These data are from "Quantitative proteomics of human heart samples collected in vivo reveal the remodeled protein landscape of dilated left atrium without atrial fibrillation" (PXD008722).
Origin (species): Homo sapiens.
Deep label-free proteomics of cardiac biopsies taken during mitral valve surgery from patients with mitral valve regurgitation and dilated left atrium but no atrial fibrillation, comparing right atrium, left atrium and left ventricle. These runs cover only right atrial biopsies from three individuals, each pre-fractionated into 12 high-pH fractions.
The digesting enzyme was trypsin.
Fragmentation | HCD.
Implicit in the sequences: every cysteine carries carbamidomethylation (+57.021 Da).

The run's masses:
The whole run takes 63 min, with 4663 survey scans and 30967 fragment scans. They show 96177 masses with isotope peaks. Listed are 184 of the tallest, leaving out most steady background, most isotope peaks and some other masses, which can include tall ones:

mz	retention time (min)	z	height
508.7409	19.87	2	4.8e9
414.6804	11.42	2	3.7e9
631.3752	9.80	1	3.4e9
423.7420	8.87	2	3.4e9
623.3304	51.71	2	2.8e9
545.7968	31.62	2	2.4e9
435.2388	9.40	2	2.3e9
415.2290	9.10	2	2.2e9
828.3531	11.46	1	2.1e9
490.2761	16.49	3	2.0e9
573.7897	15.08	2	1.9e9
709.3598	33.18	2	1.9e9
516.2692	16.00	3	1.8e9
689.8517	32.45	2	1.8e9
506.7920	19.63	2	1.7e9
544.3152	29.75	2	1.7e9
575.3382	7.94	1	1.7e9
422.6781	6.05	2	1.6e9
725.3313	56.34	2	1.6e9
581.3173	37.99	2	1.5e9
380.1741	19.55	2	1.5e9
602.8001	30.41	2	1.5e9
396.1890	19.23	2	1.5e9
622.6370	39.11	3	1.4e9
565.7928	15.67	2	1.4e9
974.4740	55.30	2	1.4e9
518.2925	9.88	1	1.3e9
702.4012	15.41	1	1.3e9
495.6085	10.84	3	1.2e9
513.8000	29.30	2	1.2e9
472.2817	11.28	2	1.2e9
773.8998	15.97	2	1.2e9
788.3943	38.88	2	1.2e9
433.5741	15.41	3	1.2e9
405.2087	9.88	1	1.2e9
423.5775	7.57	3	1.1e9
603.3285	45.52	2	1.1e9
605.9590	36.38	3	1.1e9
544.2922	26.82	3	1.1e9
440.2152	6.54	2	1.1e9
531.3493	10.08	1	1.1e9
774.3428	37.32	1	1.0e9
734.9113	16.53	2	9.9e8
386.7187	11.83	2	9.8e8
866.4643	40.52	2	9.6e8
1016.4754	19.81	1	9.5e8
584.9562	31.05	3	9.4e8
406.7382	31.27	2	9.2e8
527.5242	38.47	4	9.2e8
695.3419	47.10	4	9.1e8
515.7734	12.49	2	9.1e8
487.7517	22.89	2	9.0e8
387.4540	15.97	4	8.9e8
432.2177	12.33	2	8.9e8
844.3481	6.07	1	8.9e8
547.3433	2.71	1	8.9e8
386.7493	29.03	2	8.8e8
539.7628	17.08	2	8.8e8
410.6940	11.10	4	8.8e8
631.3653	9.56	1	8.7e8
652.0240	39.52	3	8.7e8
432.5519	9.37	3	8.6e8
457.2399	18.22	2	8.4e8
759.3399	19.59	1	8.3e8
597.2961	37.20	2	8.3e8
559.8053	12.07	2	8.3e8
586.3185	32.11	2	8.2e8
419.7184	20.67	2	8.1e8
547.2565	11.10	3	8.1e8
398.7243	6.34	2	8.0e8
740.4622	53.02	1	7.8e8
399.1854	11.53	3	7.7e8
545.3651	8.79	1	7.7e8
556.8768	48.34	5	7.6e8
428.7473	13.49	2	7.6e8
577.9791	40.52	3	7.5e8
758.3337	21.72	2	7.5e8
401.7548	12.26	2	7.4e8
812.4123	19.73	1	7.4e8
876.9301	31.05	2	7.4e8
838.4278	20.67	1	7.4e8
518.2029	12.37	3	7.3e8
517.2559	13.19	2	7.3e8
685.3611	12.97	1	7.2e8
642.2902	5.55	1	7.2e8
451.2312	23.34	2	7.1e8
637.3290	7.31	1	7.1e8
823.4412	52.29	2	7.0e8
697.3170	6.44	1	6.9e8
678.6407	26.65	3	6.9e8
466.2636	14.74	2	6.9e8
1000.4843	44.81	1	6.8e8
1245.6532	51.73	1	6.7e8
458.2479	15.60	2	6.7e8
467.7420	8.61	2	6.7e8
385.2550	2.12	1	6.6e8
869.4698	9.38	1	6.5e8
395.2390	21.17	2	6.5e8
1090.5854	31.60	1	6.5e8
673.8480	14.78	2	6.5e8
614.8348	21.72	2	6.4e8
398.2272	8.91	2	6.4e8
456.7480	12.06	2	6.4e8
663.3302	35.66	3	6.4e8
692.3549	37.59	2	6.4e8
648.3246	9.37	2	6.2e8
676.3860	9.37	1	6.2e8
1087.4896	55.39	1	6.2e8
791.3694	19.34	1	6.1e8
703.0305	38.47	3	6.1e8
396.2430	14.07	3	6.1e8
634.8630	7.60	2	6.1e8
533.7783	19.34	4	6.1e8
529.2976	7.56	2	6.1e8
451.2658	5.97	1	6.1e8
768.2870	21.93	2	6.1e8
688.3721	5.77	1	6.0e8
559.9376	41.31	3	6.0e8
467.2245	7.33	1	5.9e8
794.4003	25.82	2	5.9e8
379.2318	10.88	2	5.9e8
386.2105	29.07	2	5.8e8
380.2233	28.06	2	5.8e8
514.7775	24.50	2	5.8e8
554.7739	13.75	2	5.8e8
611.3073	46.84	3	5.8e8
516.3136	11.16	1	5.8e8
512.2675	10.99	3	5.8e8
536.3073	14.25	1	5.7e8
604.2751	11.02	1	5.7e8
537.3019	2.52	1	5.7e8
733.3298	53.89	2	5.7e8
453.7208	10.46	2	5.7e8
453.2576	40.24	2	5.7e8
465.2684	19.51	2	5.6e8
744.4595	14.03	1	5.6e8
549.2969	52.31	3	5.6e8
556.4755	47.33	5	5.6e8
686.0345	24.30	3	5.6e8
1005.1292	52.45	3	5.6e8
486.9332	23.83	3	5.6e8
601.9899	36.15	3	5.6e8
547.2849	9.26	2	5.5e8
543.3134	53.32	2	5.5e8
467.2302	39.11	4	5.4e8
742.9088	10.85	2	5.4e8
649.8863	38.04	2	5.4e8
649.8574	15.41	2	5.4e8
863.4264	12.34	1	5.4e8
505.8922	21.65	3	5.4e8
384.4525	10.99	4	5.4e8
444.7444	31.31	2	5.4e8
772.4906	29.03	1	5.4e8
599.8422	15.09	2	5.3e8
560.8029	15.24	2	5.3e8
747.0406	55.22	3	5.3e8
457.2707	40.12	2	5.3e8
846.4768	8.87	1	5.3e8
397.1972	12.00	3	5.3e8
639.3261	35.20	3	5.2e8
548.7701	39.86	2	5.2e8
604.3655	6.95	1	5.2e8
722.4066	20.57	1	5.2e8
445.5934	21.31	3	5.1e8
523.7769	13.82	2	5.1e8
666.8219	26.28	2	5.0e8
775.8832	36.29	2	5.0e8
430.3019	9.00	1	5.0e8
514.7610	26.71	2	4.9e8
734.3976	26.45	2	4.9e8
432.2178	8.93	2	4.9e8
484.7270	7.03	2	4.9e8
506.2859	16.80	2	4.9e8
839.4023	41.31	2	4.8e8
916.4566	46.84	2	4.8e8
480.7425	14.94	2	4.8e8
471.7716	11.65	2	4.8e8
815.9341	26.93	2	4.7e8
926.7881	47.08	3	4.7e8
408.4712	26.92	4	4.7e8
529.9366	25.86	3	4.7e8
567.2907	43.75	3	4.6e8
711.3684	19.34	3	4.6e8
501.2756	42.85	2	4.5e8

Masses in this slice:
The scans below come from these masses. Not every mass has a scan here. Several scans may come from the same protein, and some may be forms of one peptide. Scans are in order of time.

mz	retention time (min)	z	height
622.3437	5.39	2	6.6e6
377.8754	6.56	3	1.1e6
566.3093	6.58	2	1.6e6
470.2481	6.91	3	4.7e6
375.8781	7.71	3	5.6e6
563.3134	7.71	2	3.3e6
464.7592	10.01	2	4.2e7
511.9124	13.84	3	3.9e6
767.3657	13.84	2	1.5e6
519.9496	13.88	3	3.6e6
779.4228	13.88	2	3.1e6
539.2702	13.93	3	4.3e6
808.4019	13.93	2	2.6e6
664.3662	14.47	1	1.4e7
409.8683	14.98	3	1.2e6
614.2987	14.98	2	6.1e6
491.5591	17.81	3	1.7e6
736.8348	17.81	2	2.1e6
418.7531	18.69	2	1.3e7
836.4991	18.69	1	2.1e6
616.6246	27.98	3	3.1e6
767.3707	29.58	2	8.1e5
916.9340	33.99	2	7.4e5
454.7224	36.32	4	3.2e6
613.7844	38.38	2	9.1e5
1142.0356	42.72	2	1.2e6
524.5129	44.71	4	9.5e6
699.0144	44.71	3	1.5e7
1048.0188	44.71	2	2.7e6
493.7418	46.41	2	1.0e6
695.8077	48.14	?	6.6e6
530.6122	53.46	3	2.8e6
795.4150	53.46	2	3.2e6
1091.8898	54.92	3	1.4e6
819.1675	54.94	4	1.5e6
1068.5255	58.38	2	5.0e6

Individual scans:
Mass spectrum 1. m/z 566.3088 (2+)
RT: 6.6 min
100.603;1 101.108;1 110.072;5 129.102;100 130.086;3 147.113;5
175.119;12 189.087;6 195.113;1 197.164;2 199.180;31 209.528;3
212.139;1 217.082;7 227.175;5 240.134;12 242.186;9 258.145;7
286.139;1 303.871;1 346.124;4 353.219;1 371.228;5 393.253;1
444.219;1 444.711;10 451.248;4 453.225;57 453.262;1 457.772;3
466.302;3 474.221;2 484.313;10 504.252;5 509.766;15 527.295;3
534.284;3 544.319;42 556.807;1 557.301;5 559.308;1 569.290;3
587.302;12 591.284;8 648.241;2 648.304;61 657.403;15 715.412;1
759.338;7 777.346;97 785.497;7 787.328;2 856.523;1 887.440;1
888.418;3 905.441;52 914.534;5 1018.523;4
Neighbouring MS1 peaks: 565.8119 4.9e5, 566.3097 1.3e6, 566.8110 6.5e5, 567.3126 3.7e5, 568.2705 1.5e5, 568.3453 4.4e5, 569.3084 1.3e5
Fragment matches: 175.119 is y1 +R, 504.252 is y4 +SNQ, 591.284 is y5 +S, 648.304 is y6 +G, 777.346 is y7 +E, 905.441 is y8 +K, 453.225 is y8^2, 1018.523 is y9 +L, 509.766 is y9^2, 227.175 is b2 +LL, 484.313 is b4 +KE, 759.338 is y7-H2O, 888.418 is y8-NH3, 444.219 is y8-H2O^2, 444.711 is y8-NH3^2, 466.302 is b4-H2O, 199.180 is a2, 557.301 is parent-H2O^2, 240.134 is int(KE-H2O), 242.186 is int(LK), 258.145 is int(KE), 353.219 is int(LKE-H2O), 371.228 is int(LKE), 101.108 is K immonium
Best hit: LLKEGSSNQR, confident, 99%

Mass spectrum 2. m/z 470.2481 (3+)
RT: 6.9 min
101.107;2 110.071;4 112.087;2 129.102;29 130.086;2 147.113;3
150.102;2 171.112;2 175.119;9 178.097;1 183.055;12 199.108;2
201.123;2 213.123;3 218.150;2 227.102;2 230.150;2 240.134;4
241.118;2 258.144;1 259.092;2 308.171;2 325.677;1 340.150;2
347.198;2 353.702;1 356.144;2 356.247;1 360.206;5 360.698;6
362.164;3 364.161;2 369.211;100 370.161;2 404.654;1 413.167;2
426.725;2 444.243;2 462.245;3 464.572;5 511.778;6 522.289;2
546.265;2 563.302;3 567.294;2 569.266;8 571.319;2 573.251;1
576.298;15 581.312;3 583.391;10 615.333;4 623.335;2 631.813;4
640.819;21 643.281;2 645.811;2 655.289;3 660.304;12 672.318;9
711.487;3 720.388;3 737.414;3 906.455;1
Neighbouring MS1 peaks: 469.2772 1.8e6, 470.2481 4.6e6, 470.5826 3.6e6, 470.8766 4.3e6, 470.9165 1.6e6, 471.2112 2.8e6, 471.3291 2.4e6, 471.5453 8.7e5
Fragment matches: 175.119 is y1 +R, 737.414 is y6, 369.211 is y6^2, 426.725 is y7^2 +D, 462.245 is y8^2 +A, 511.778 is y9^2 +V, 576.298 is y10^2 +E, 640.819 is y11^2 +E, 258.144 is b2 +KE, 672.318 is b6, 522.289 is y4-NH3, 623.335 is y5-NH3, 720.388 is y6-NH3, 360.206 is y6-H2O^2, 360.698 is y6-NH3^2, 906.455 is y8-NH3, 567.294 is y10-H2O^2, 631.813 is y11-H2O^2, 240.134 is b2-H2O, 241.118 is b2-NH3, 370.161 is b3-NH3, 655.289 is b6-NH3, 101.107 is a1, 230.150 is a2, 464.572 is parent-NH3^3, 171.112 is int(VA), 199.108 is int(PT), 259.092 is int(EE), 563.302 is int(PTAHR), 110.071 is H immonium, 112.087 is R-NH3 immonium
Best hit: KEEVADPTAHRR, confident, 99%

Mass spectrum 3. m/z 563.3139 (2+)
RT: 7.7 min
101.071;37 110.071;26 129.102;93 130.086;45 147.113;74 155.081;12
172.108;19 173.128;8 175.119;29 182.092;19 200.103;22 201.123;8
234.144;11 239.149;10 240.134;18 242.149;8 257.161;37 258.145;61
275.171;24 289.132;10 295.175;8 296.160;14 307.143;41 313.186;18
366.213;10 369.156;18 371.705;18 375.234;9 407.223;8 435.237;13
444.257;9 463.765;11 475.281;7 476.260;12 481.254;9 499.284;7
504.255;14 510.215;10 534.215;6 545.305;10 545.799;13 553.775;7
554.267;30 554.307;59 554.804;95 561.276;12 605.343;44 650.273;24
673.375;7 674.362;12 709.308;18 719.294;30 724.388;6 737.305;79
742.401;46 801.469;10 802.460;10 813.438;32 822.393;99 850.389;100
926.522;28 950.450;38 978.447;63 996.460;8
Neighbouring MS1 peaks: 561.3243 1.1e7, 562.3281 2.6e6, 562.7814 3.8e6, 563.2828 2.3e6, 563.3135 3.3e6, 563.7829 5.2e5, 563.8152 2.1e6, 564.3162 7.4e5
Fragment matches: 147.113 is y1 +K, 307.143 is y2 +C, 435.237 is y3 +K, 605.343 is y5 +GL, 742.401 is y6 +H, 371.705 is y6^2, 813.438 is y7 +A, 407.223 is y7^2, 926.522 is y8 +L, 463.765 is y8^2, 499.284 is y9^2 +A, 200.103 is b2 +QA, 313.186 is b3 +L, 129.102 is y1-H2O, 130.086 is y1-NH3, 289.132 is y2-H2O, 182.092 is b2-H2O, 295.175 is b3-H2O, 296.160 is b3-NH3, 366.213 is b4-H2O, 504.255 is b5-NH3, 561.276 is b6-NH3, 673.375 is b7-H2O, 674.362 is b7-NH3, 801.469 is b8-H2O, 802.460 is b8-NH3, 481.254 is b9-H2O^2, 101.071 is a1, 172.108 is a2, 554.307 is parent-H2O^2, 554.804 is parent-NH3^2, 110.071 is H immonium
Best hit: QALAHGLKCK, confident, 99%

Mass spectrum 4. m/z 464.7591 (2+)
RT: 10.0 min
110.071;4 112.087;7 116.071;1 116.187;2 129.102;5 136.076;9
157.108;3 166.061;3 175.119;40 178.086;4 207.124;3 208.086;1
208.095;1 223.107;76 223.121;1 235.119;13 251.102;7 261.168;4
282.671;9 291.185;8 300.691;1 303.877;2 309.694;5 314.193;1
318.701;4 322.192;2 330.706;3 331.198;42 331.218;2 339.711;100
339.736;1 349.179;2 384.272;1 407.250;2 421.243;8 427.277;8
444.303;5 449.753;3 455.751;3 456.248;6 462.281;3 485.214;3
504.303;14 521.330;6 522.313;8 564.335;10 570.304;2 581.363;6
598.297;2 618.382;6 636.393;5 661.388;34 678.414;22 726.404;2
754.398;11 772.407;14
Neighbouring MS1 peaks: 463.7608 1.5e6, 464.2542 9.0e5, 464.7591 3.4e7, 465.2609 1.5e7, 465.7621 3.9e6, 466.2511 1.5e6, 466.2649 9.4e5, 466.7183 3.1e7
Fragment matches: 175.119 is y1 +R, 331.218 is y2 +R, 444.303 is y3 +L, 581.363 is y4 +H, 291.185 is y4^2, 678.414 is y5 +P, 339.711 is y5^2, 421.243 is y6^2 +Y, 251.102 is b2 +SY, 485.214 is b4 +PH, 598.297 is b5 +L, 754.398 is b6 +R, 157.108 is y1-H2O, 314.193 is y2-NH3, 427.277 is y3-NH3, 564.335 is y4-NH3, 282.671 is y4-NH3^2, 661.388 is y5-NH3, 331.198 is y5-NH3^2, 223.107 is a2, 570.304 is a5, 726.404 is a6, 455.751 is parent-H2O^2, 456.248 is parent-NH3^2, 207.124 is int(PH-CO), 235.119 is int(PH), 407.250 is int(HLR), 504.303 is int(PHLR), 110.071 is H immonium, 112.087 is R-NH3 immonium, 136.076 is Y immonium
Best hit: SYPHLRR, confident, 99%

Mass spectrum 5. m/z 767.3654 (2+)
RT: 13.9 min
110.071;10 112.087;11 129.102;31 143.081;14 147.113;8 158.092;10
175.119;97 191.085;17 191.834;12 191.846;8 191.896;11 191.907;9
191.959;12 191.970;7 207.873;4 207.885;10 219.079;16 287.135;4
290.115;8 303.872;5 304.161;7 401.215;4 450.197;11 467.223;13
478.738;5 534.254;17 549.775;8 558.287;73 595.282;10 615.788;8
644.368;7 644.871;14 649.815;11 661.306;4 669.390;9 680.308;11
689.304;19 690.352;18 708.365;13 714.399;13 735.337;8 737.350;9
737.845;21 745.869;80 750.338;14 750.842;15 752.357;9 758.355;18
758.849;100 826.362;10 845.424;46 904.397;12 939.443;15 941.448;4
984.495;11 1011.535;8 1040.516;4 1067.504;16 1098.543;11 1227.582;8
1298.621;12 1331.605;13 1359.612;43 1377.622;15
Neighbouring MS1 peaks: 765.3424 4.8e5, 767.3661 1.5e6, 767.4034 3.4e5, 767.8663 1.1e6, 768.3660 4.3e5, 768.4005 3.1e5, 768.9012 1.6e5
Fragment matches: 175.119 is y1 +R, 304.161 is y2 +E, 467.223 is y3 +Y, 595.282 is y4 +Q, 708.365 is y5 +L, 845.424 is y6 +H, 558.287 is y8^2 +NR, 219.079 is b2 +SM, 290.115 is b3 +A, 689.304 is b6 +ENR, 826.362 is b7 +H, 939.443 is b8 +L, 1067.504 is b9 +Q, 534.254 is b9^2, 615.788 is b10^2 +Y, 1359.612 is b11 +E, 680.308 is b11^2, 158.092 is y1-NH3, 287.135 is y2-NH3, 450.197 is y3-NH3, 690.352 is y5-H2O, 984.495 is y7-NH3, 1098.543 is y8-NH3, 549.775 is y8-NH3^2, 1227.582 is y9-NH3, 1298.621 is y10-NH3, 649.815 is y10-NH3^2, 191.085 is a2, 661.306 is a6, 758.355 is parent-H2O^2, 758.849 is parent-NH3^2, 110.071 is H immonium, 112.087 is R-NH3 immonium
Best hit: SMAENRHLQYER, confident, 99%

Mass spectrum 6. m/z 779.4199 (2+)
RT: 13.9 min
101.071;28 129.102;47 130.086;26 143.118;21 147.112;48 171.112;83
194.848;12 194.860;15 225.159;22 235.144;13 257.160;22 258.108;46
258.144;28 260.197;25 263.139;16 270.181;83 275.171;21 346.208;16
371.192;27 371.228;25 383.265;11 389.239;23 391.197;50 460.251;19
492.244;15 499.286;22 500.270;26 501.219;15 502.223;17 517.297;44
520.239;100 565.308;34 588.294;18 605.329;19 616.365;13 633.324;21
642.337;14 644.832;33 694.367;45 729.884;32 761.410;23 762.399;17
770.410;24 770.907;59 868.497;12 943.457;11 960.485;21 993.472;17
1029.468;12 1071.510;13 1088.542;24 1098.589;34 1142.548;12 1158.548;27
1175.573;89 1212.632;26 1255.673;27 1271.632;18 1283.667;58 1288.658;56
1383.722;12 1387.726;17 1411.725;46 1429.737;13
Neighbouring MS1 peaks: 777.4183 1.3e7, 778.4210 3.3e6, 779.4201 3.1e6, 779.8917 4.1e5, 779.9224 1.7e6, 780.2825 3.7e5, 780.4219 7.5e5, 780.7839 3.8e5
Fragment matches: 147.112 is y1 +K, 275.171 is y2 +Q, 346.208 is y3 +A, 460.251 is y4 +N, 960.485 is y8, 1088.542 is y9 +Q, 1175.573 is y10 +S, 588.294 is y10^2, 1288.658 is y11 +L, 644.832 is y11^2, 1387.726 is y12 +V, 694.367 is y12^2, 729.884 is y13^2 +A, 171.112 is b2 +VA, 270.181 is b3 +V, 383.265 is b4 +L, 868.497 is b8, 1098.589 is b10 +TE, 1212.632 is b11 +N, 1283.667 is b12 +A, 642.337 is b12^2, 1411.725 is b13 +Q, 129.102 is y1-H2O, 130.086 is y1-NH3, 257.160 is y2-H2O, 258.144 is y2-NH3, 943.457 is y8-NH3, 1071.510 is y9-NH3, 1158.548 is y10-NH3, 1271.632 is y11-NH3, 143.118 is a2, 1255.673 is a12, 770.410 is parent-H2O^2, 770.907 is parent-NH3^2, 371.228 is int(AVLS), 101.071 is Q immonium
Best hit: VAVLSQNRTENAQK, confident, 99%

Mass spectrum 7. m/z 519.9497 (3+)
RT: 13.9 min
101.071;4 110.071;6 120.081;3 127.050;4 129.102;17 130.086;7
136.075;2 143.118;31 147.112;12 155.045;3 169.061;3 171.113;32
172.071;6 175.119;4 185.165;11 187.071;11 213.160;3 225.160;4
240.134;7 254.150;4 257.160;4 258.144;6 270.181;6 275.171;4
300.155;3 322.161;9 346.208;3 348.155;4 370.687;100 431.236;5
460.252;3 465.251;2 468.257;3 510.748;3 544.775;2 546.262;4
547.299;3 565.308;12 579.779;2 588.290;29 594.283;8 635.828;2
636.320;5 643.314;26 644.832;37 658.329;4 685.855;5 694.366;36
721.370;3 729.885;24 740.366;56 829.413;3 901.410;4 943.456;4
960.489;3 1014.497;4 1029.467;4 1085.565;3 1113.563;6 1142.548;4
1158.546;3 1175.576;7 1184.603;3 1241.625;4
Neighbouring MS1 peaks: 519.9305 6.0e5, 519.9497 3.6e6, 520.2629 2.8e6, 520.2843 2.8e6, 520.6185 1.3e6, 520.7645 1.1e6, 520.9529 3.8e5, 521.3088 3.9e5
Same neutral mass as scan 6, in a different charge state and at about the same time. Recurring here: that scan's y3, y4, y8, y10, y10^2, y11^2, y12^2 and y13^2.
Fragment matches: 147.112 is y1 +K, 275.171 is y2 +Q, 346.208 is y3 +A, 460.252 is y4 +N, 960.489 is y8, 544.775 is y9^2 +Q, 1175.576 is y10 +S, 588.290 is y10^2, 644.832 is y11^2 +L, 694.366 is y12^2 +V, 729.885 is y13^2 +A, 171.113 is b2 +VA, 270.181 is b3 +V, 129.102 is y1-H2O, 130.086 is y1-NH3, 257.160 is y2-H2O, 258.144 is y2-NH3, 829.413 is y7-NH3, 943.456 is y8-NH3, 1158.546 is y10-NH3, 579.779 is y10-NH3^2, 635.828 is y11-H2O^2, 636.320 is y11-NH3^2, 685.855 is y12-NH3^2, 721.370 is y13-NH3^2, 143.118 is a2, 185.165 is int(VL-CO), 213.160 is int(VL), 101.071 is Q immonium
Best hit: VAVLSQNRTENAQK, confident, 99%

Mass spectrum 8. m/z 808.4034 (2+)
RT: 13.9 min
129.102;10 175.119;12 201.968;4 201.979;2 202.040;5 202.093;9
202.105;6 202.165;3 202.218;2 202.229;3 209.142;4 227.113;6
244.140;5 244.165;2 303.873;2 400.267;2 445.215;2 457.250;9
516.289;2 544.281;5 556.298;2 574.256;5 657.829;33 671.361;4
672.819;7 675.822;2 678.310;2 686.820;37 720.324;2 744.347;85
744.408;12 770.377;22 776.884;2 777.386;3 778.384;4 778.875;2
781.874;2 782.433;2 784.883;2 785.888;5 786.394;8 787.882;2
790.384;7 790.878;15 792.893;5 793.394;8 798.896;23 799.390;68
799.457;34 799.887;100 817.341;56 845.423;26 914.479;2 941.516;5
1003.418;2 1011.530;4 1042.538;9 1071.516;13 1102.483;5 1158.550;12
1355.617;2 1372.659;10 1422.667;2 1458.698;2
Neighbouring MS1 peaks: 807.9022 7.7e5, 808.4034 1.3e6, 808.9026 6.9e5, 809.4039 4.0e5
Fragment matches: 244.165 is y2 +PK, 400.267 is y3 +R, 799.457 is y6 +WVN, 914.479 is y7 +D, 1042.538 is y8 +Q, 244.140 is b2 +SR, 445.215 is b5 +GSG, 574.256 is b6 +E, 817.341 is b8 +QD, 1003.418 is b9 +W, 1102.483 is b10 +V, 686.820 is b12^2 +NR, 129.102 is y1-H2O, 782.433 is y6-NH3, 227.113 is b2-NH3, 1355.617 is b12-NH3, 678.310 is b12-NH3^2, 799.390 is parent-H2O^2, 799.887 is parent-NH3^2, 556.298 is int(WVNR)
Best hit: SRGSGEQDWVNRPK, confident, 99%

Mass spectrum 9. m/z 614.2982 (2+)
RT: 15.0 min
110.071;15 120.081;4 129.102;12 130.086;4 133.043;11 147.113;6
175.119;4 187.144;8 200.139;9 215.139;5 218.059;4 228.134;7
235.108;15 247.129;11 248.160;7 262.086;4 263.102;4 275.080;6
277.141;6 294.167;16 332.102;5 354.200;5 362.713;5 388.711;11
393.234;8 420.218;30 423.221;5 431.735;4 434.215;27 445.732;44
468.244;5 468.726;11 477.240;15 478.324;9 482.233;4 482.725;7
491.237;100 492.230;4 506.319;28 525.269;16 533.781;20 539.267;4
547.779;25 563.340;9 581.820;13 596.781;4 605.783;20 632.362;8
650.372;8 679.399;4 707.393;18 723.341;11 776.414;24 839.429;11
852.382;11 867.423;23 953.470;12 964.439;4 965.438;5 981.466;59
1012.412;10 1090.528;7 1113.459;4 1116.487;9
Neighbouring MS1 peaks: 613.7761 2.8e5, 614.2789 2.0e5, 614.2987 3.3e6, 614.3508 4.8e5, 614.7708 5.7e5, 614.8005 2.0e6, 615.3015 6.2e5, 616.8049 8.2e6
Fragment matches: 247.129 is y2 +LD, 1090.528 is y10, 294.167 is b2 +HR, 393.234 is b3 +V, 506.319 is b4 +I, 563.340 is b5 +G, 650.372 is b6 +S, 707.393 is b7 +G, 354.200 is b7^2, 867.423 is b8 +C, 434.215 is b8^2, 981.466 is b9 +N, 491.237 is b9^2, 547.779 is b10^2 +L, 277.141 is b2-NH3, 632.362 is b6-H2O, 964.439 is b9-NH3, 482.233 is b9-H2O^2, 482.725 is b9-NH3^2, 539.267 is b10-NH3^2, 478.324 is a4, 679.399 is a7, 839.429 is a8, 953.470 is a9, 605.783 is parent-NH3^2, 200.139 is int(NL-CO), 218.059 is int(GC), 228.134 is int(NL), 275.080 is int(CN), 332.102 is int(GCN), 110.071 is H immonium, 133.043 is C(cam) immonium
Best hit: HRVIGSGCNLD, confident, 99%

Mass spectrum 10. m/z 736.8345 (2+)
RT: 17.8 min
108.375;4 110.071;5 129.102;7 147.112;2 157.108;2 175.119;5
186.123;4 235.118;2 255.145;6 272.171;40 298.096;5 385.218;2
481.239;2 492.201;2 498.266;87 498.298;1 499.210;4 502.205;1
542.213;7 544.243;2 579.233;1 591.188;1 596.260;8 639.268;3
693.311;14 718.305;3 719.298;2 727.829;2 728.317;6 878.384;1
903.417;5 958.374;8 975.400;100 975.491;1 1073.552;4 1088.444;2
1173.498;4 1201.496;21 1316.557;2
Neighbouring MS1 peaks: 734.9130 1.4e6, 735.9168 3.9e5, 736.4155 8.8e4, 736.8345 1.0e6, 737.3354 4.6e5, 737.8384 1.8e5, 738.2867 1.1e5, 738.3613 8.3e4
Fragment matches: 175.119 is y1 +R, 272.171 is y2 +P, 498.266 is y4 +PE, 1088.444 is y9, 1316.557 is y11 +EV, 385.218 is b3 +REV, 975.400 is b8, 1201.496 is b10 +PE, 157.108 is y1-H2O, 255.145 is y2-NH3, 481.239 is y4-NH3, 958.374 is b8-NH3, 1173.498 is a10, 727.829 is parent-H2O^2, 728.317 is parent-NH3^2, 591.188 is int(PMCSD)
Best hit: REVPMCSDPEPR, probable, 90%

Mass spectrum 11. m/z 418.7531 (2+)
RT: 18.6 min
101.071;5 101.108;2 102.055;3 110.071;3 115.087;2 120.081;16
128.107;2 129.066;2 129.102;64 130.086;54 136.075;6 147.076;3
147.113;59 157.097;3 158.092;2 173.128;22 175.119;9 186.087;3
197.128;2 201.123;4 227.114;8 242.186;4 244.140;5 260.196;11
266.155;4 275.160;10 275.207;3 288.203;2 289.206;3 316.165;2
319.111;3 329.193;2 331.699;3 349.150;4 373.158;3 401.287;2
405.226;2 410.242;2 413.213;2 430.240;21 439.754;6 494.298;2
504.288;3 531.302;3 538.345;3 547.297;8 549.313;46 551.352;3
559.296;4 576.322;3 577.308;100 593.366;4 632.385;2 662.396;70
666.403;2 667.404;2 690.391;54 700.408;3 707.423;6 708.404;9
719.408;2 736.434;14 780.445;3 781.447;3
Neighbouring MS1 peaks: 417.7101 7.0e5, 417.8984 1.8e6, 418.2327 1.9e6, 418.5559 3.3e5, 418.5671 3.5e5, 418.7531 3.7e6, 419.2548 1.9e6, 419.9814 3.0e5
Fragment matches: 147.113 is y1 +K, 260.196 is y2 +L, 494.298 is y4 +SF, 593.366 is y5 +V, 244.140 is b2 +SR, 430.240 is b4 +VS, 577.308 is b5 +F, 690.391 is b6 +L, 129.102 is y1-H2O, 130.086 is y1-NH3, 242.186 is y2-H2O, 227.114 is b2-NH3, 413.213 is b4-NH3, 559.296 is b5-H2O, 549.313 is a5, 662.396 is a6, 410.242 is parent-NH3^2, 101.108 is K immonium, 120.081 is F immonium
Best hit: SRVSFLK, confident, 99%

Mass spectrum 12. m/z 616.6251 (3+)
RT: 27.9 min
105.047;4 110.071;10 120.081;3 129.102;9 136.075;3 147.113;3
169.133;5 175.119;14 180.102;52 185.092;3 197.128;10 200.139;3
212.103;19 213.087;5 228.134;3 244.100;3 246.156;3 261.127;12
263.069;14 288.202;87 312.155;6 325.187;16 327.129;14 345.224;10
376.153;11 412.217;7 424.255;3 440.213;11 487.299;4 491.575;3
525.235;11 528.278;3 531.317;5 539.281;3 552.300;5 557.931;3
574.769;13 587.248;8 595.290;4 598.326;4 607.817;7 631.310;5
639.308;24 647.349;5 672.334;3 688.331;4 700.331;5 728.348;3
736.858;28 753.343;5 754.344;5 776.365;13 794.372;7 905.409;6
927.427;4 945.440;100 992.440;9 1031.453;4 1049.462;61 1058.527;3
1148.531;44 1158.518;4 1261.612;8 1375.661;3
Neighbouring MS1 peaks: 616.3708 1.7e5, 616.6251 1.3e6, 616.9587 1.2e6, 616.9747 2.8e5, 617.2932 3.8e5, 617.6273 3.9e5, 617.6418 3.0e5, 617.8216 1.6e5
Fragment matches: none made
Best hit: unassigned

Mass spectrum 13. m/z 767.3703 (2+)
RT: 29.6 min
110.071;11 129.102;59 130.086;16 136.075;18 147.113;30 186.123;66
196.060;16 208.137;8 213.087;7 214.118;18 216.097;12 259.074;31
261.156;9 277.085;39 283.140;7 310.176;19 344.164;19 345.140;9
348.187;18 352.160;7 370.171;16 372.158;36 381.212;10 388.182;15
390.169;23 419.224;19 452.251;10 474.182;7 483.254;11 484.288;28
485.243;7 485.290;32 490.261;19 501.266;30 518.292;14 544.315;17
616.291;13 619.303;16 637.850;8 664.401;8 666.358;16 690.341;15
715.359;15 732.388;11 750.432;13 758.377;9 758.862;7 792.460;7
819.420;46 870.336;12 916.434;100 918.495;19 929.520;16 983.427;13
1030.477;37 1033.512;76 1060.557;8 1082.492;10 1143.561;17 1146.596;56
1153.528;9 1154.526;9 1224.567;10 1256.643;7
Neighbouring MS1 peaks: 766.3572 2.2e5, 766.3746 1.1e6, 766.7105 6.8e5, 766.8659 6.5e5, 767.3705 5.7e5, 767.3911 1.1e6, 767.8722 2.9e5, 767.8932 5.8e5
Fragment matches: 147.113 is y1 +K, 310.176 is y2 +Y, 381.212 is y3 +A, 452.251 is y4 +A, 664.401 is y6 +LV, 792.460 is y7 +Q, 929.520 is y8 +H, 1060.557 is y9 +M, 216.097 is b2 +TN, 345.140 is b3 +E, 474.182 is b4 +Q[+0.9840], 870.336 is b7 +MHQ, 983.427 is b8 +L, 1082.492 is b9 +V, 1153.528 is b10 +A, 1224.567 is b11 +A, 129.102 is y1-H2O, 130.086 is y1-NH3, 758.862 is parent-NH3^2, 110.071 is H immonium, 136.075 is Y immonium, 1154.526 is b10 M+1
Best hit: TNEQ[+0.9840]MHQLVAAYK, confident, 98%

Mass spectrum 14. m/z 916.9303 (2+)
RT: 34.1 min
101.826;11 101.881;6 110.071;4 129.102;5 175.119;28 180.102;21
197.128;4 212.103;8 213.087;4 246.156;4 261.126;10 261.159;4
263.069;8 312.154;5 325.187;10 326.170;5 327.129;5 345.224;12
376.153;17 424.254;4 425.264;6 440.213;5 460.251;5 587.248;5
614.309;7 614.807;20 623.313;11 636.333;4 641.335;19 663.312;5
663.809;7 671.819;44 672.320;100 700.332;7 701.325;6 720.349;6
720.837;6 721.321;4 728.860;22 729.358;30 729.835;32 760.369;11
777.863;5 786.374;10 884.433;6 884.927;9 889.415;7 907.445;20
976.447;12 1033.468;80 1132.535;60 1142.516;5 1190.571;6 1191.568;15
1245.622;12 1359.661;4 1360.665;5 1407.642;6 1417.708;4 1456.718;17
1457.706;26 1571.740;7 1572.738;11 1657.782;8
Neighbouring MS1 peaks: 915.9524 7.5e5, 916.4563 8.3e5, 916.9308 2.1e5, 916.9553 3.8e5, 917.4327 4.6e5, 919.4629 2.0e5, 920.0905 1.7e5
Fragment matches: 175.119 is y1 +R, 246.156 is y2 +A, 345.224 is y3 +V, 460.251 is y4 +D, 623.313 is y5 +Y, 760.369 is y6 +H, 889.415 is y7 +E, 976.447 is y8 +S, 1033.468 is y9 +G, 1132.535 is y10 +V, 1245.622 is y11 +I, 1359.661 is y12 +N, 1456.718 is y13 +P, 728.860 is y13^2, 1571.740 is y14 +D, 786.374 is y14^2, 261.126 is b2 +IM[+15.9949], 376.153 is b3 +D, 587.248 is b5 +PN, 700.332 is b6 +I, 614.309 is y11-H2O^2, 671.819 is y12-NH3^2, 720.349 is y13-NH3^2, 777.863 is y14-NH3^2, 197.128 is b2-CH4SO, 312.154 is b3-CH4SO, 636.333 is b6-CH4SO, 884.433 is parent-CH4SO^2, 212.103 is int(PN), 213.087 is int(DP), 263.069 is int(M[+15.9949]D), 325.187 is int(PNI), 327.129 is int(DPN), 424.254 is int(PNIV), 440.213 is int(DPNI), 110.071 is H immonium, 614.807 is y11-H2O^2 M+1, 672.320 is y12-NH3^2 M+1, 729.358 is y13^2 M+1, 884.927 is parent-CH4SO^2 M+1, 1360.665 is y12 M+1, 1572.738 is y14 M+1
Best hit: IM[+15.9949]DPNIVGSEHYDVAR via the M+1 peak, probable, 90%

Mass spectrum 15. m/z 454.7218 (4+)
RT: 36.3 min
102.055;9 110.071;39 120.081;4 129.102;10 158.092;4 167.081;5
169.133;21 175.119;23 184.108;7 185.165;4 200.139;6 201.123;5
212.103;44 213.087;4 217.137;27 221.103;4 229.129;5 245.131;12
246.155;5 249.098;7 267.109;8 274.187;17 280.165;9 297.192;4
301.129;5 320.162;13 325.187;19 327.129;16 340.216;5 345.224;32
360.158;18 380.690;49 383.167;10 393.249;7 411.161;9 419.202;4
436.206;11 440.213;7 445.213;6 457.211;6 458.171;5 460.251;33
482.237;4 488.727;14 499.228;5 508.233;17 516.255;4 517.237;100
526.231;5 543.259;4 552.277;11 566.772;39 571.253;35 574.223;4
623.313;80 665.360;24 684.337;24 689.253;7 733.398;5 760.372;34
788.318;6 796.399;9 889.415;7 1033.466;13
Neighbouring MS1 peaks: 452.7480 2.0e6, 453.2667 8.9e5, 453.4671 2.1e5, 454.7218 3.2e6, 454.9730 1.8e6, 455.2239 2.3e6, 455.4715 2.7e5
Fragment matches: 175.119 is y1 +R, 246.155 is y2 +A, 345.224 is y3 +V, 460.251 is y4 +D, 623.313 is y5 +Y, 760.372 is y6 +H, 380.690 is y6^2, 889.415 is y7 +E, 445.213 is y7^2, 488.727 is y8^2 +S, 1033.466 is y9 +G, 517.237 is y9^2, 566.772 is y10^2 +V, 245.131 is b2 +IM, 360.158 is b3 +D, 457.211 is b4 +P, 571.253 is b5 +N, 684.337 is b6 +I, 158.092 is y1-NH3, 229.129 is y2-NH3, 436.206 is y7-H2O^2, 508.233 is y9-H2O^2, 217.137 is a2, 543.259 is a5, 184.108 is int(PN-CO), 212.103 is int(PN), 213.087 is int(DP), 249.098 is int(EH-H2O), 267.109 is int(EH), 301.129 is int(HY), 325.187 is int(PNI), 327.129 is int(DPN), 411.161 is int(GSEH), 440.213 is int(DPNI), 458.171 is int(MDPN), 102.055 is E immonium, 110.071 is H immonium
Best hit: IMDPNIVGSEHYDVAR, confident, 99%

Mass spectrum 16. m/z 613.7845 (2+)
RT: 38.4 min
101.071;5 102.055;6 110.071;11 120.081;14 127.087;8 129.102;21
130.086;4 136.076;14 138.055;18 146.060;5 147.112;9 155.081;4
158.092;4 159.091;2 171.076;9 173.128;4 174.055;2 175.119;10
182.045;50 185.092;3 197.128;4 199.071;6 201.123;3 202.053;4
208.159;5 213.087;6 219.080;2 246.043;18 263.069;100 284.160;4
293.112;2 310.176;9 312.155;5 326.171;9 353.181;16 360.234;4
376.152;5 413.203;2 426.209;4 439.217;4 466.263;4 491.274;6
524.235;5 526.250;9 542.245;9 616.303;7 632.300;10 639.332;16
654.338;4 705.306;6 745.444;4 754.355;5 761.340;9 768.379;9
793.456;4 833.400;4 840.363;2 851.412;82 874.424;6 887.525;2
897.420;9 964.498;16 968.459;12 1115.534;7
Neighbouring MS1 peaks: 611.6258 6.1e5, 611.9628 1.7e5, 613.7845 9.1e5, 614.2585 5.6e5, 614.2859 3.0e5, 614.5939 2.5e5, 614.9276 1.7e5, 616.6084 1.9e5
Fragment matches: 147.112 is y1 +K, 310.176 is y2 +Y, 439.217 is y3 +E, 526.250 is y4 +S, 639.332 is y5 +L, 754.355 is y6 +D, 851.412 is y7 +P, 426.209 is y7^2, 964.498 is y8 +I, 263.069 is b2 +DM[+15.9949], 376.152 is b3 +I, 129.102 is y1-H2O, 130.086 is y1-NH3, 833.400 is y7-H2O, 199.071 is b2-CH4SO, 312.155 is b3-CH4SO, 524.235 is b5-CH4SO, 173.128 is int(LS-CO), 185.092 is int(PD-CO), 201.123 is int(LS), 213.087 is int(PD), 293.112 is int(EY), 326.171 is int(IPD), 413.203 is int(PDLS), 542.245 is int(PDLSE), 705.306 is int(PDLSEY), 102.055 is E immonium, 136.076 is Y immonium
Best hit: DM[+15.9949]IPDLSEYK, confident, 99%

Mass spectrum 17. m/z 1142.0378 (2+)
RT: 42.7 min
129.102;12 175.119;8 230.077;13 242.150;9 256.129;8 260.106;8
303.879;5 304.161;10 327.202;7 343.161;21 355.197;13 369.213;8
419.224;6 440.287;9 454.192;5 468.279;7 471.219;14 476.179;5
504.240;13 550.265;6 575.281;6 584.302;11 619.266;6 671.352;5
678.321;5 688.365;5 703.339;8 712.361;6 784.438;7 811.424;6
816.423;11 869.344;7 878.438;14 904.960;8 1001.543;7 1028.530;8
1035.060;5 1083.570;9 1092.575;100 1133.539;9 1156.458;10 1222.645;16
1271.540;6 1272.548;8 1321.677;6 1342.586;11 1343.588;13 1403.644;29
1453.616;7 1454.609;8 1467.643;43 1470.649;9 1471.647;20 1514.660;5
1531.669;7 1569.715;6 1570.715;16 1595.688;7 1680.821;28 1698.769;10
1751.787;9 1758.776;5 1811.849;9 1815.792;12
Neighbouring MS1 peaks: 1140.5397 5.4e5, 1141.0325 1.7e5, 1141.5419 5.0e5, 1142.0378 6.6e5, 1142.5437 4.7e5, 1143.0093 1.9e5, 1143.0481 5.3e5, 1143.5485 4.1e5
Fragment matches: 175.119 is y1 +R, 304.161 is y2 +E, 869.344 is y7, 1156.458 is y10 +ATD, 1467.643 is y13 +PTL, 1595.688 is y14 +Q, 1758.776 is y15 +Y, 1815.792 is y16 +G, 369.213 is b4, 468.279 is b5 +V, 688.365 is b7 +GY, 816.423 is b8 +Q, 1403.644 is y13-CH4SO, 1751.787 is y16-CH4SO, 440.287 is a5
Best hit: IPSAVGYQPTLATDM[+15.9949]GTMQ[+0.9840]ER, possible, 50%; alternatively IPSAVGYQPTLATDMGTM[+15.9949]Q[+0.9840]ER, unlikely, 35%
The doubt is over which residue is modified.

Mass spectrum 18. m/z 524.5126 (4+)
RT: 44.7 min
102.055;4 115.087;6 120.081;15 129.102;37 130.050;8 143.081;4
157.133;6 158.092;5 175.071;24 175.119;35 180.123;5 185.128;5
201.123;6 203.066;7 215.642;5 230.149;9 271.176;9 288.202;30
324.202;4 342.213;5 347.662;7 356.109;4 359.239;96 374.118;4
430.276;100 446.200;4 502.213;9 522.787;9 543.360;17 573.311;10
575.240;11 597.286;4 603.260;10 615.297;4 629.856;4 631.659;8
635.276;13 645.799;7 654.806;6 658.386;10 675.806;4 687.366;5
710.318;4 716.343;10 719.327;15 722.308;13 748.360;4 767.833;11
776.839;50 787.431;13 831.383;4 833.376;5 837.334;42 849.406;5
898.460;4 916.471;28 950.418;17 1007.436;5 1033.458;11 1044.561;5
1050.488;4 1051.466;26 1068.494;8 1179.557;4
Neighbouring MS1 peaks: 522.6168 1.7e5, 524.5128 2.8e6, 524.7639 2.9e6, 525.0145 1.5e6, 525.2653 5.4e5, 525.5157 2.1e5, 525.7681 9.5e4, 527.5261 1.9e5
Fragment matches: 175.119 is y1 +R, 288.202 is y2 +L, 359.239 is y3 +A, 180.123 is y3^2, 430.276 is y4 +A, 215.642 is y4^2, 543.360 is y5 +L, 658.386 is y6 +D, 787.431 is y7 +E, 916.471 is y8 +E, 1044.561 is y9 +K, 522.787 is y9^2, 573.311 is y10^2 +T, 629.856 is y11^2 +L, 687.366 is y12^2 +D, 631.659 is y16^3, 203.066 is b2 +DS, 446.200 is b4 +SR, 575.240 is b5 +E, 722.308 is b6 +F, 837.334 is b7 +D, 950.418 is b8 +L, 1051.466 is b9 +T, 1179.557 is b10 +K, 654.806 is b11^2 +E, 719.327 is b12^2 +E, 776.839 is b13^2 +D, 833.376 is b14^2 +L, 158.092 is y1-NH3, 271.176 is y2-NH3, 342.213 is y3-NH3, 898.460 is y8-H2O, 1033.458 is b9-H2O, 645.799 is b11-H2O^2, 710.318 is b12-H2O^2, 767.833 is b13-H2O^2, 175.071 is a2, 115.087 is int(AA-CO), 143.081 is int(AA), 157.133 is int(LA-CO), 185.128 is int(LA), 230.149 is int(TK), 356.109 is int(EED-H2O), 374.118 is int(EED), 502.213 is int(KEED), 102.055 is E immonium, 120.081 is F immonium
Best hit: DSSREFDLTKEEDLAALR, confident, 99%

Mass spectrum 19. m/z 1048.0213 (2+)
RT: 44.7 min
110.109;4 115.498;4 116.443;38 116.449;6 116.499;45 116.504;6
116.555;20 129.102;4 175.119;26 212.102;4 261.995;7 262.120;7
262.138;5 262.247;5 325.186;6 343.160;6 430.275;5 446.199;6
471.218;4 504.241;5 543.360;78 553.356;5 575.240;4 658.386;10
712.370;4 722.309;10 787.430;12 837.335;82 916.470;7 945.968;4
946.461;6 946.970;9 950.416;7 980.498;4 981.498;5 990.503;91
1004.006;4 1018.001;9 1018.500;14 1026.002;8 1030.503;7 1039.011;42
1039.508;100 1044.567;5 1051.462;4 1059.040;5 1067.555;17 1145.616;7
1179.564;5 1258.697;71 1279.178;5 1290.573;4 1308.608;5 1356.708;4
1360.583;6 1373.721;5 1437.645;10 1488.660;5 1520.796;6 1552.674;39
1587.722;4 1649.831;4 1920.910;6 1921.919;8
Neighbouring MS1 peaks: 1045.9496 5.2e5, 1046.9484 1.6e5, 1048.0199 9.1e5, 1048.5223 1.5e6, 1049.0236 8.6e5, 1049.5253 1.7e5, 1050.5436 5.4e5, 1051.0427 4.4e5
Same neutral mass as scan 18, in a different charge state and at about the same time. Recurring here: scan 18's b10, y1, y4, y5, y6, y7, y8 and y9.
Fragment matches: 175.119 is y1 +R, 430.275 is y4 +AAL, 543.360 is y5 +L, 658.386 is y6 +D, 787.430 is y7 +E, 916.470 is y8 +E, 1044.567 is y9 +K, 1145.616 is y10 +T, 1258.697 is y11 +L, 1373.721 is y12 +D, 1520.796 is y13 +F, 1649.831 is y14 +E, 990.503 is y17^2 +SSR, 446.199 is b4, 575.240 is b5 +E, 722.309 is b6 +F, 837.335 is b7 +D, 950.416 is b8 +L, 1051.462 is b9 +T, 1179.564 is b10 +K, 1308.608 is b11 +E, 1437.645 is b12 +E, 1552.674 is b13 +D, 1920.910 is b17, 1356.708 is y12-NH3, 981.498 is y17-H2O^2, 1039.011 is parent-H2O^2, 1039.508 is parent-NH3^2, 1921.919 is b17 M+1
Best hit: DSSREFDLTKEEDLAALR, confident, 99%

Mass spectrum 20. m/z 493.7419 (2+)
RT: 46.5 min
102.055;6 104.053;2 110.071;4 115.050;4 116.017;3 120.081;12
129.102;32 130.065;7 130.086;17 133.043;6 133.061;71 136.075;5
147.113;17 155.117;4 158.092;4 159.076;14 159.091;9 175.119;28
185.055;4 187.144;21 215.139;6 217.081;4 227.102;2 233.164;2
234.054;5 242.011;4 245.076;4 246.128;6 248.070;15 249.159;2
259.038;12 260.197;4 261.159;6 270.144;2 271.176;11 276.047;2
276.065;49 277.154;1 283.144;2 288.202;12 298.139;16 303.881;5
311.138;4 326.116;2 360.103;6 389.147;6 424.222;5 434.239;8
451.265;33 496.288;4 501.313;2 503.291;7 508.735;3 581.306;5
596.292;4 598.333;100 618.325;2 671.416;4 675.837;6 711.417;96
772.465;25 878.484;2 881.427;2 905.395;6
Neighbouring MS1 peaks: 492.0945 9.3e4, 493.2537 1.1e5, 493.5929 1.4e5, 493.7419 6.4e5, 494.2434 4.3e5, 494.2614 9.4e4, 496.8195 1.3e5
Fragment matches: 175.119 is y1 +R, 288.202 is y2 +L, 451.265 is y3 +Y, 598.333 is y4 +F, 711.417 is y5 +L, 276.065 is b2 +DC, 389.147 is b3 +L, 158.092 is y1-NH3, 271.176 is y2-NH3, 434.239 is y3-NH3, 581.306 is y4-NH3, 248.070 is a2, 233.164 is int(LF-CO), 249.159 is int(YL-CO), 261.159 is int(LF), 277.154 is int(YL), 283.144 is int(FY-CO), 311.138 is int(FY), 424.222 is int(LFY), 120.081 is F immonium, 133.043 is C(cam) immonium, 136.075 is Y immonium
Best hit: DCLFYLR, confident, 99%

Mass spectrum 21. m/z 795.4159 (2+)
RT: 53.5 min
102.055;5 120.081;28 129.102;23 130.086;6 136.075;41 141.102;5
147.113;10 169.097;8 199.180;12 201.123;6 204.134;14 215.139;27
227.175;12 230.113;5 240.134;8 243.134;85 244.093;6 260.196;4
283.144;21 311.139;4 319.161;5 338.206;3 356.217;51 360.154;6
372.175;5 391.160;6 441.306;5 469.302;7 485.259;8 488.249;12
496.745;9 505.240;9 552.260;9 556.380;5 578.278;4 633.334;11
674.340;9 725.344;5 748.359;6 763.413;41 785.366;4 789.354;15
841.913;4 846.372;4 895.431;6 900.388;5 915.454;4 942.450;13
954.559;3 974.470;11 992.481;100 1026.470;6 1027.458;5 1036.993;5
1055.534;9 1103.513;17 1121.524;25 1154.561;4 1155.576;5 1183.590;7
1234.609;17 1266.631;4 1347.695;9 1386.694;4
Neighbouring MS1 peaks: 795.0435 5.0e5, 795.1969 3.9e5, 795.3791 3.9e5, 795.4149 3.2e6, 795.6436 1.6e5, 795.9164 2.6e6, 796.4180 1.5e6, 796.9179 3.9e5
Fragment matches: 147.113 is y1 +K, 204.134 is y2 +G, 319.161 is y3 +D, 505.240 is y4 +W, 633.334 is y5 +K, 748.359 is y6 +D, 895.431 is y7 +F, 992.481 is y8 +P, 496.745 is y8^2, 1121.524 is y9 +E, 1234.609 is y10 +L, 1347.695 is y11 +L, 243.134 is b2 +LQ[+0.9840], 356.217 is b3 +L, 469.302 is b4 +L, 1386.694 is b11, 129.102 is y1-H2O, 130.086 is y1-NH3, 974.470 is y8-H2O, 1103.513 is y9-H2O, 552.260 is y9-H2O^2, 338.206 is b3-H2O, 215.139 is a2, 441.306 is a4, 199.180 is int(LL-CO), 227.175 is int(LL), 360.154 is int(PFD), 485.259 is int(Q[+0.9840]LLE), 488.249 is int(PFDK), 789.354 is int(PFDKWD), 102.055 is E immonium, 120.081 is F immonium
Best hit: LQ[+0.9840]LLEPFDKWDGK, confident, 98%

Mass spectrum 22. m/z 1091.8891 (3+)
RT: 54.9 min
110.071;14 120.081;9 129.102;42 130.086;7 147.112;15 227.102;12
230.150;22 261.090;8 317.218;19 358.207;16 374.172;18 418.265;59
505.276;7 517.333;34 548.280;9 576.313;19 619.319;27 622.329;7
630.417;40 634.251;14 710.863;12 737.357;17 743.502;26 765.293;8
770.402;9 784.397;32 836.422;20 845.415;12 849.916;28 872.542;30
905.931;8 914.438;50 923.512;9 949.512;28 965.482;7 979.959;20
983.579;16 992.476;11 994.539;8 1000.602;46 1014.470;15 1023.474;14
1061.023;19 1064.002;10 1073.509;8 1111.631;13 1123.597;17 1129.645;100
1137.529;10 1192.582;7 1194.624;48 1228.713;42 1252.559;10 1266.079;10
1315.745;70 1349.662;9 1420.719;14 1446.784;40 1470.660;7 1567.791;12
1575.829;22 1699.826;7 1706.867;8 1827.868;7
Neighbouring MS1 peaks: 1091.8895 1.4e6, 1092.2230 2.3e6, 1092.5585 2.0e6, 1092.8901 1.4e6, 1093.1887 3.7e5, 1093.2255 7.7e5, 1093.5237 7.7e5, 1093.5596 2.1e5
Fragment matches: 147.112 is y1 +K, 317.218 is y3 +GI, 418.265 is y4 +T, 517.333 is y5 +V, 630.417 is y6 +L, 743.502 is y7 +I, 872.542 is y8 +E, 1000.602 is y9 +Q, 1129.645 is y10 +E, 1228.713 is y11 +V, 1315.745 is y12 +S, 1446.784 is y13 +M, 1575.829 is y14 +E, 1706.867 is y15 +M, 1349.662 is y24^2, 230.150 is b2 +TK, 358.207 is b3 +Q, 505.276 is b4 +F, 576.313 is b5 +A, 923.512 is b8 +PIH, 994.539 is b9 +A, 1123.597 is b10 +E, 1194.624 is b11 +A, 1420.719 is b13 +PE, 710.863 is b13^2, 1567.791 is b14 +F, 784.397 is b14^2, 849.916 is b15^2 +M, 1827.868 is b16 +E, 914.438 is b16^2, 979.959 is b17^2 +M, 1023.474 is b18^2 +S, 1137.529 is b20^2 +VE, 1266.079 is b22^2 +QE, 129.102 is y1-H2O, 130.086 is y1-NH3, 983.579 is y9-NH3, 1111.631 is y10-H2O, 905.931 is b16-NH3^2, 1014.470 is b18-H2O^2, 1064.002 is b19-H2O^2, 227.102 is int(PE), 261.090 is int(ME), 374.172 is int(PEF), 548.280 is int(PIHAE), 619.319 is int(PIHAEA), 634.251 is int(PEFME), 765.293 is int(PEFMEM), 110.071 is H immonium, 120.081 is F immonium
Best hit: TKQFAPIHAEAPEFMEMSVEQEILVTGIK, confident, 99%

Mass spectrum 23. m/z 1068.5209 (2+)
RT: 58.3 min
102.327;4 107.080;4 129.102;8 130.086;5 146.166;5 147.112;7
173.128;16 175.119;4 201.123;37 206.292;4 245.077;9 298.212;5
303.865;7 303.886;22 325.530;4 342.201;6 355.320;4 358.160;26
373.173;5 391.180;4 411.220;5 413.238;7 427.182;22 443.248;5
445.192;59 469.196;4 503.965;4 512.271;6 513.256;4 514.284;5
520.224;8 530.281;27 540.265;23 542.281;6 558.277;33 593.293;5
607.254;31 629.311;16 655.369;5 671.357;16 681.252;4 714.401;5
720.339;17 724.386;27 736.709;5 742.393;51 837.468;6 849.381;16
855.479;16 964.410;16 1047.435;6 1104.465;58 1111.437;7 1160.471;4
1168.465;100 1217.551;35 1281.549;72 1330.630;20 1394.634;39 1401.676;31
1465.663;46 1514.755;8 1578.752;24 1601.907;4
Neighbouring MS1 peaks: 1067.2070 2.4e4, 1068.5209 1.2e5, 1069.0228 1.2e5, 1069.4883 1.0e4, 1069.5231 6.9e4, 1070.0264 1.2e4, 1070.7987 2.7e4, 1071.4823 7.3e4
Fragment matches: 147.112 is y1 +K, 391.180 is y3 +ED, 520.224 is y4 +E, 607.254 is y5 +S, 720.339 is y6 +L, 849.381 is y7 +E, 964.410 is y8 +D, 1111.437 is y9 +M[+15.9949], 1168.465 is y10 +G, 1281.549 is y11 +L, 1394.634 is y12 +I, 1465.663 is y13 +A, 1578.752 is y14 +I, 201.123 is b2 +SL, 445.192 is b4 +Q[+0.9840]D, 558.277 is b5 +I, 671.357 is b6 +I, 742.393 is b7 +A, 855.479 is b8 +I, 129.102 is y1-H2O, 130.086 is y1-NH3, 373.173 is y3-H2O, 1104.465 is y10-CH4SO, 1217.551 is y11-CH4SO, 1330.630 is y12-CH4SO, 1401.676 is y13-CH4SO, 1514.755 is y14-CH4SO, 427.182 is b4-H2O, 540.265 is b5-H2O, 724.386 is b7-H2O, 837.468 is b8-H2O, 173.128 is a2, 530.281 is a5, 714.401 is a7, 245.077 is int(Q[+0.9840]D), 298.212 is int(IIA), 342.201 is int(DII), 358.160 is int(LQ[+0.9840]D), 413.238 is int(DIIA)
Best hit: SLQ[+0.9840]DIIAILGM[+15.9949]DELSEEDK, confident, 98%

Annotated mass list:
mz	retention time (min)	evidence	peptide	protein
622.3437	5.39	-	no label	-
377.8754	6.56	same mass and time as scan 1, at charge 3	LLKEGSSNQR	EIF4G1
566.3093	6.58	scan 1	LLKEGSSNQR	EIF4G1
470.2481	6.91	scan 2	KEEVADPTAHRR	KANK2
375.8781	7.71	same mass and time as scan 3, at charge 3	QALAHGLKCK	ACO2
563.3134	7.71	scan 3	QALAHGLKCK	ACO2
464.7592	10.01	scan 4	SYPHLRR	ANXA6
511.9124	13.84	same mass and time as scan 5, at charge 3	SMAENRHLQYER	TMT1B
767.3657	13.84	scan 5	SMAENRHLQYER	TMT1B
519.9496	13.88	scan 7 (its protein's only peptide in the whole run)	VAVLSQNRTENAQK	ACAT2 (rests on one peptide)
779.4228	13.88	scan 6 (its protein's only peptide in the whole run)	VAVLSQNRTENAQK	ACAT2 (rests on one peptide)
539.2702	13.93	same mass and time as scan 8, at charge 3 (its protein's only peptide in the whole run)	SRGSGEQDWVNRPK	IRF2BP2 (rests on one peptide)
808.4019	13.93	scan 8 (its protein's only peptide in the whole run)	SRGSGEQDWVNRPK	IRF2BP2 (rests on one peptide)
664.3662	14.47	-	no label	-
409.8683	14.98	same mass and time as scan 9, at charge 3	HRVIGSGCNLD	LDHB
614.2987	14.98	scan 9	HRVIGSGCNLD	LDHB
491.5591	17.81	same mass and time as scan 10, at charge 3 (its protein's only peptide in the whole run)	REVPMCSDPEPR	FAM120B (rests on one peptide)
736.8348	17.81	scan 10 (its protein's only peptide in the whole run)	REVPMCSDPEPR	FAM120B (rests on one peptide)
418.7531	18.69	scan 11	SRVSFLK	JPH2
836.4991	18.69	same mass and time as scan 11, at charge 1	SRVSFLK	JPH2
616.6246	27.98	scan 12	no label	-
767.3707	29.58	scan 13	TNEQ[+0.9840]MHQLVAAYK	ANXA6
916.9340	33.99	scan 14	IM[+15.9949]DPNIVGSEHYDVAR via the M+1 peak	ATP5F1B
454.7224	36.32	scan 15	IMDPNIVGSEHYDVAR	ATP5F1B
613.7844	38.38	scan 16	DM[+15.9949]IPDLSEYK	OPA1
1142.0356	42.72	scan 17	IPSAVGYQPTLATDM[+15.9949]GTMQ[+0.9840]ER (site uncertain)	ATP5F1B
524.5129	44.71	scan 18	DSSREFDLTKEEDLAALR	OPA1
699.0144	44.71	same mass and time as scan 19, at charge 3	DSSREFDLTKEEDLAALR	OPA1
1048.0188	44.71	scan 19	DSSREFDLTKEEDLAALR	OPA1
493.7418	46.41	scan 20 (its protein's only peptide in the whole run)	DCLFYLR	RNF31 (rests on one peptide)
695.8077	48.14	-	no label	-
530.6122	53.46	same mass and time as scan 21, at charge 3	LQ[+0.9840]LLEPFDKWDGK	ACO2
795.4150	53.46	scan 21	LQ[+0.9840]LLEPFDKWDGK	ACO2
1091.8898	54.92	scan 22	TKQFAPIHAEAPEFMEMSVEQEILVTGIK	ATP5F1B
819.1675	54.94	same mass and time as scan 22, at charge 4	TKQFAPIHAEAPEFMEMSVEQEILVTGIK	ATP5F1B
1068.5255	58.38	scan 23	SLQ[+0.9840]DIIAILGM[+15.9949]DELSEEDK	ATP5F1B

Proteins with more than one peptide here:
- Scans 3 and 21: 2 peptides of Aconitate hydratase, mitochondrial (ACO2, Q99798). These scans cover residues 402-411 and 565-577 of its 780 residues.
- Scans 4 and 13: 2 peptides of Annexin A6 (ANXA6, P08133). These scans cover residues 123-135 and 555-561 of its 673 residues.
- Scans 14, 15, 17, 22 and 23: 4 peptides of ATP synthase F(1) complex subunit beta, mitochondrial (ATP5F1B, P06576). These scans cover residues 160-188, 325-345, 407-422 and 433-451 of its 529 residues.
- Scans 16, 18 and 19: 2 peptides of Dynamin-like GTPase OPA1, mitochondrial (OPA1, O60313). These scans cover residues 124-133 and 343-360 of its 960 residues.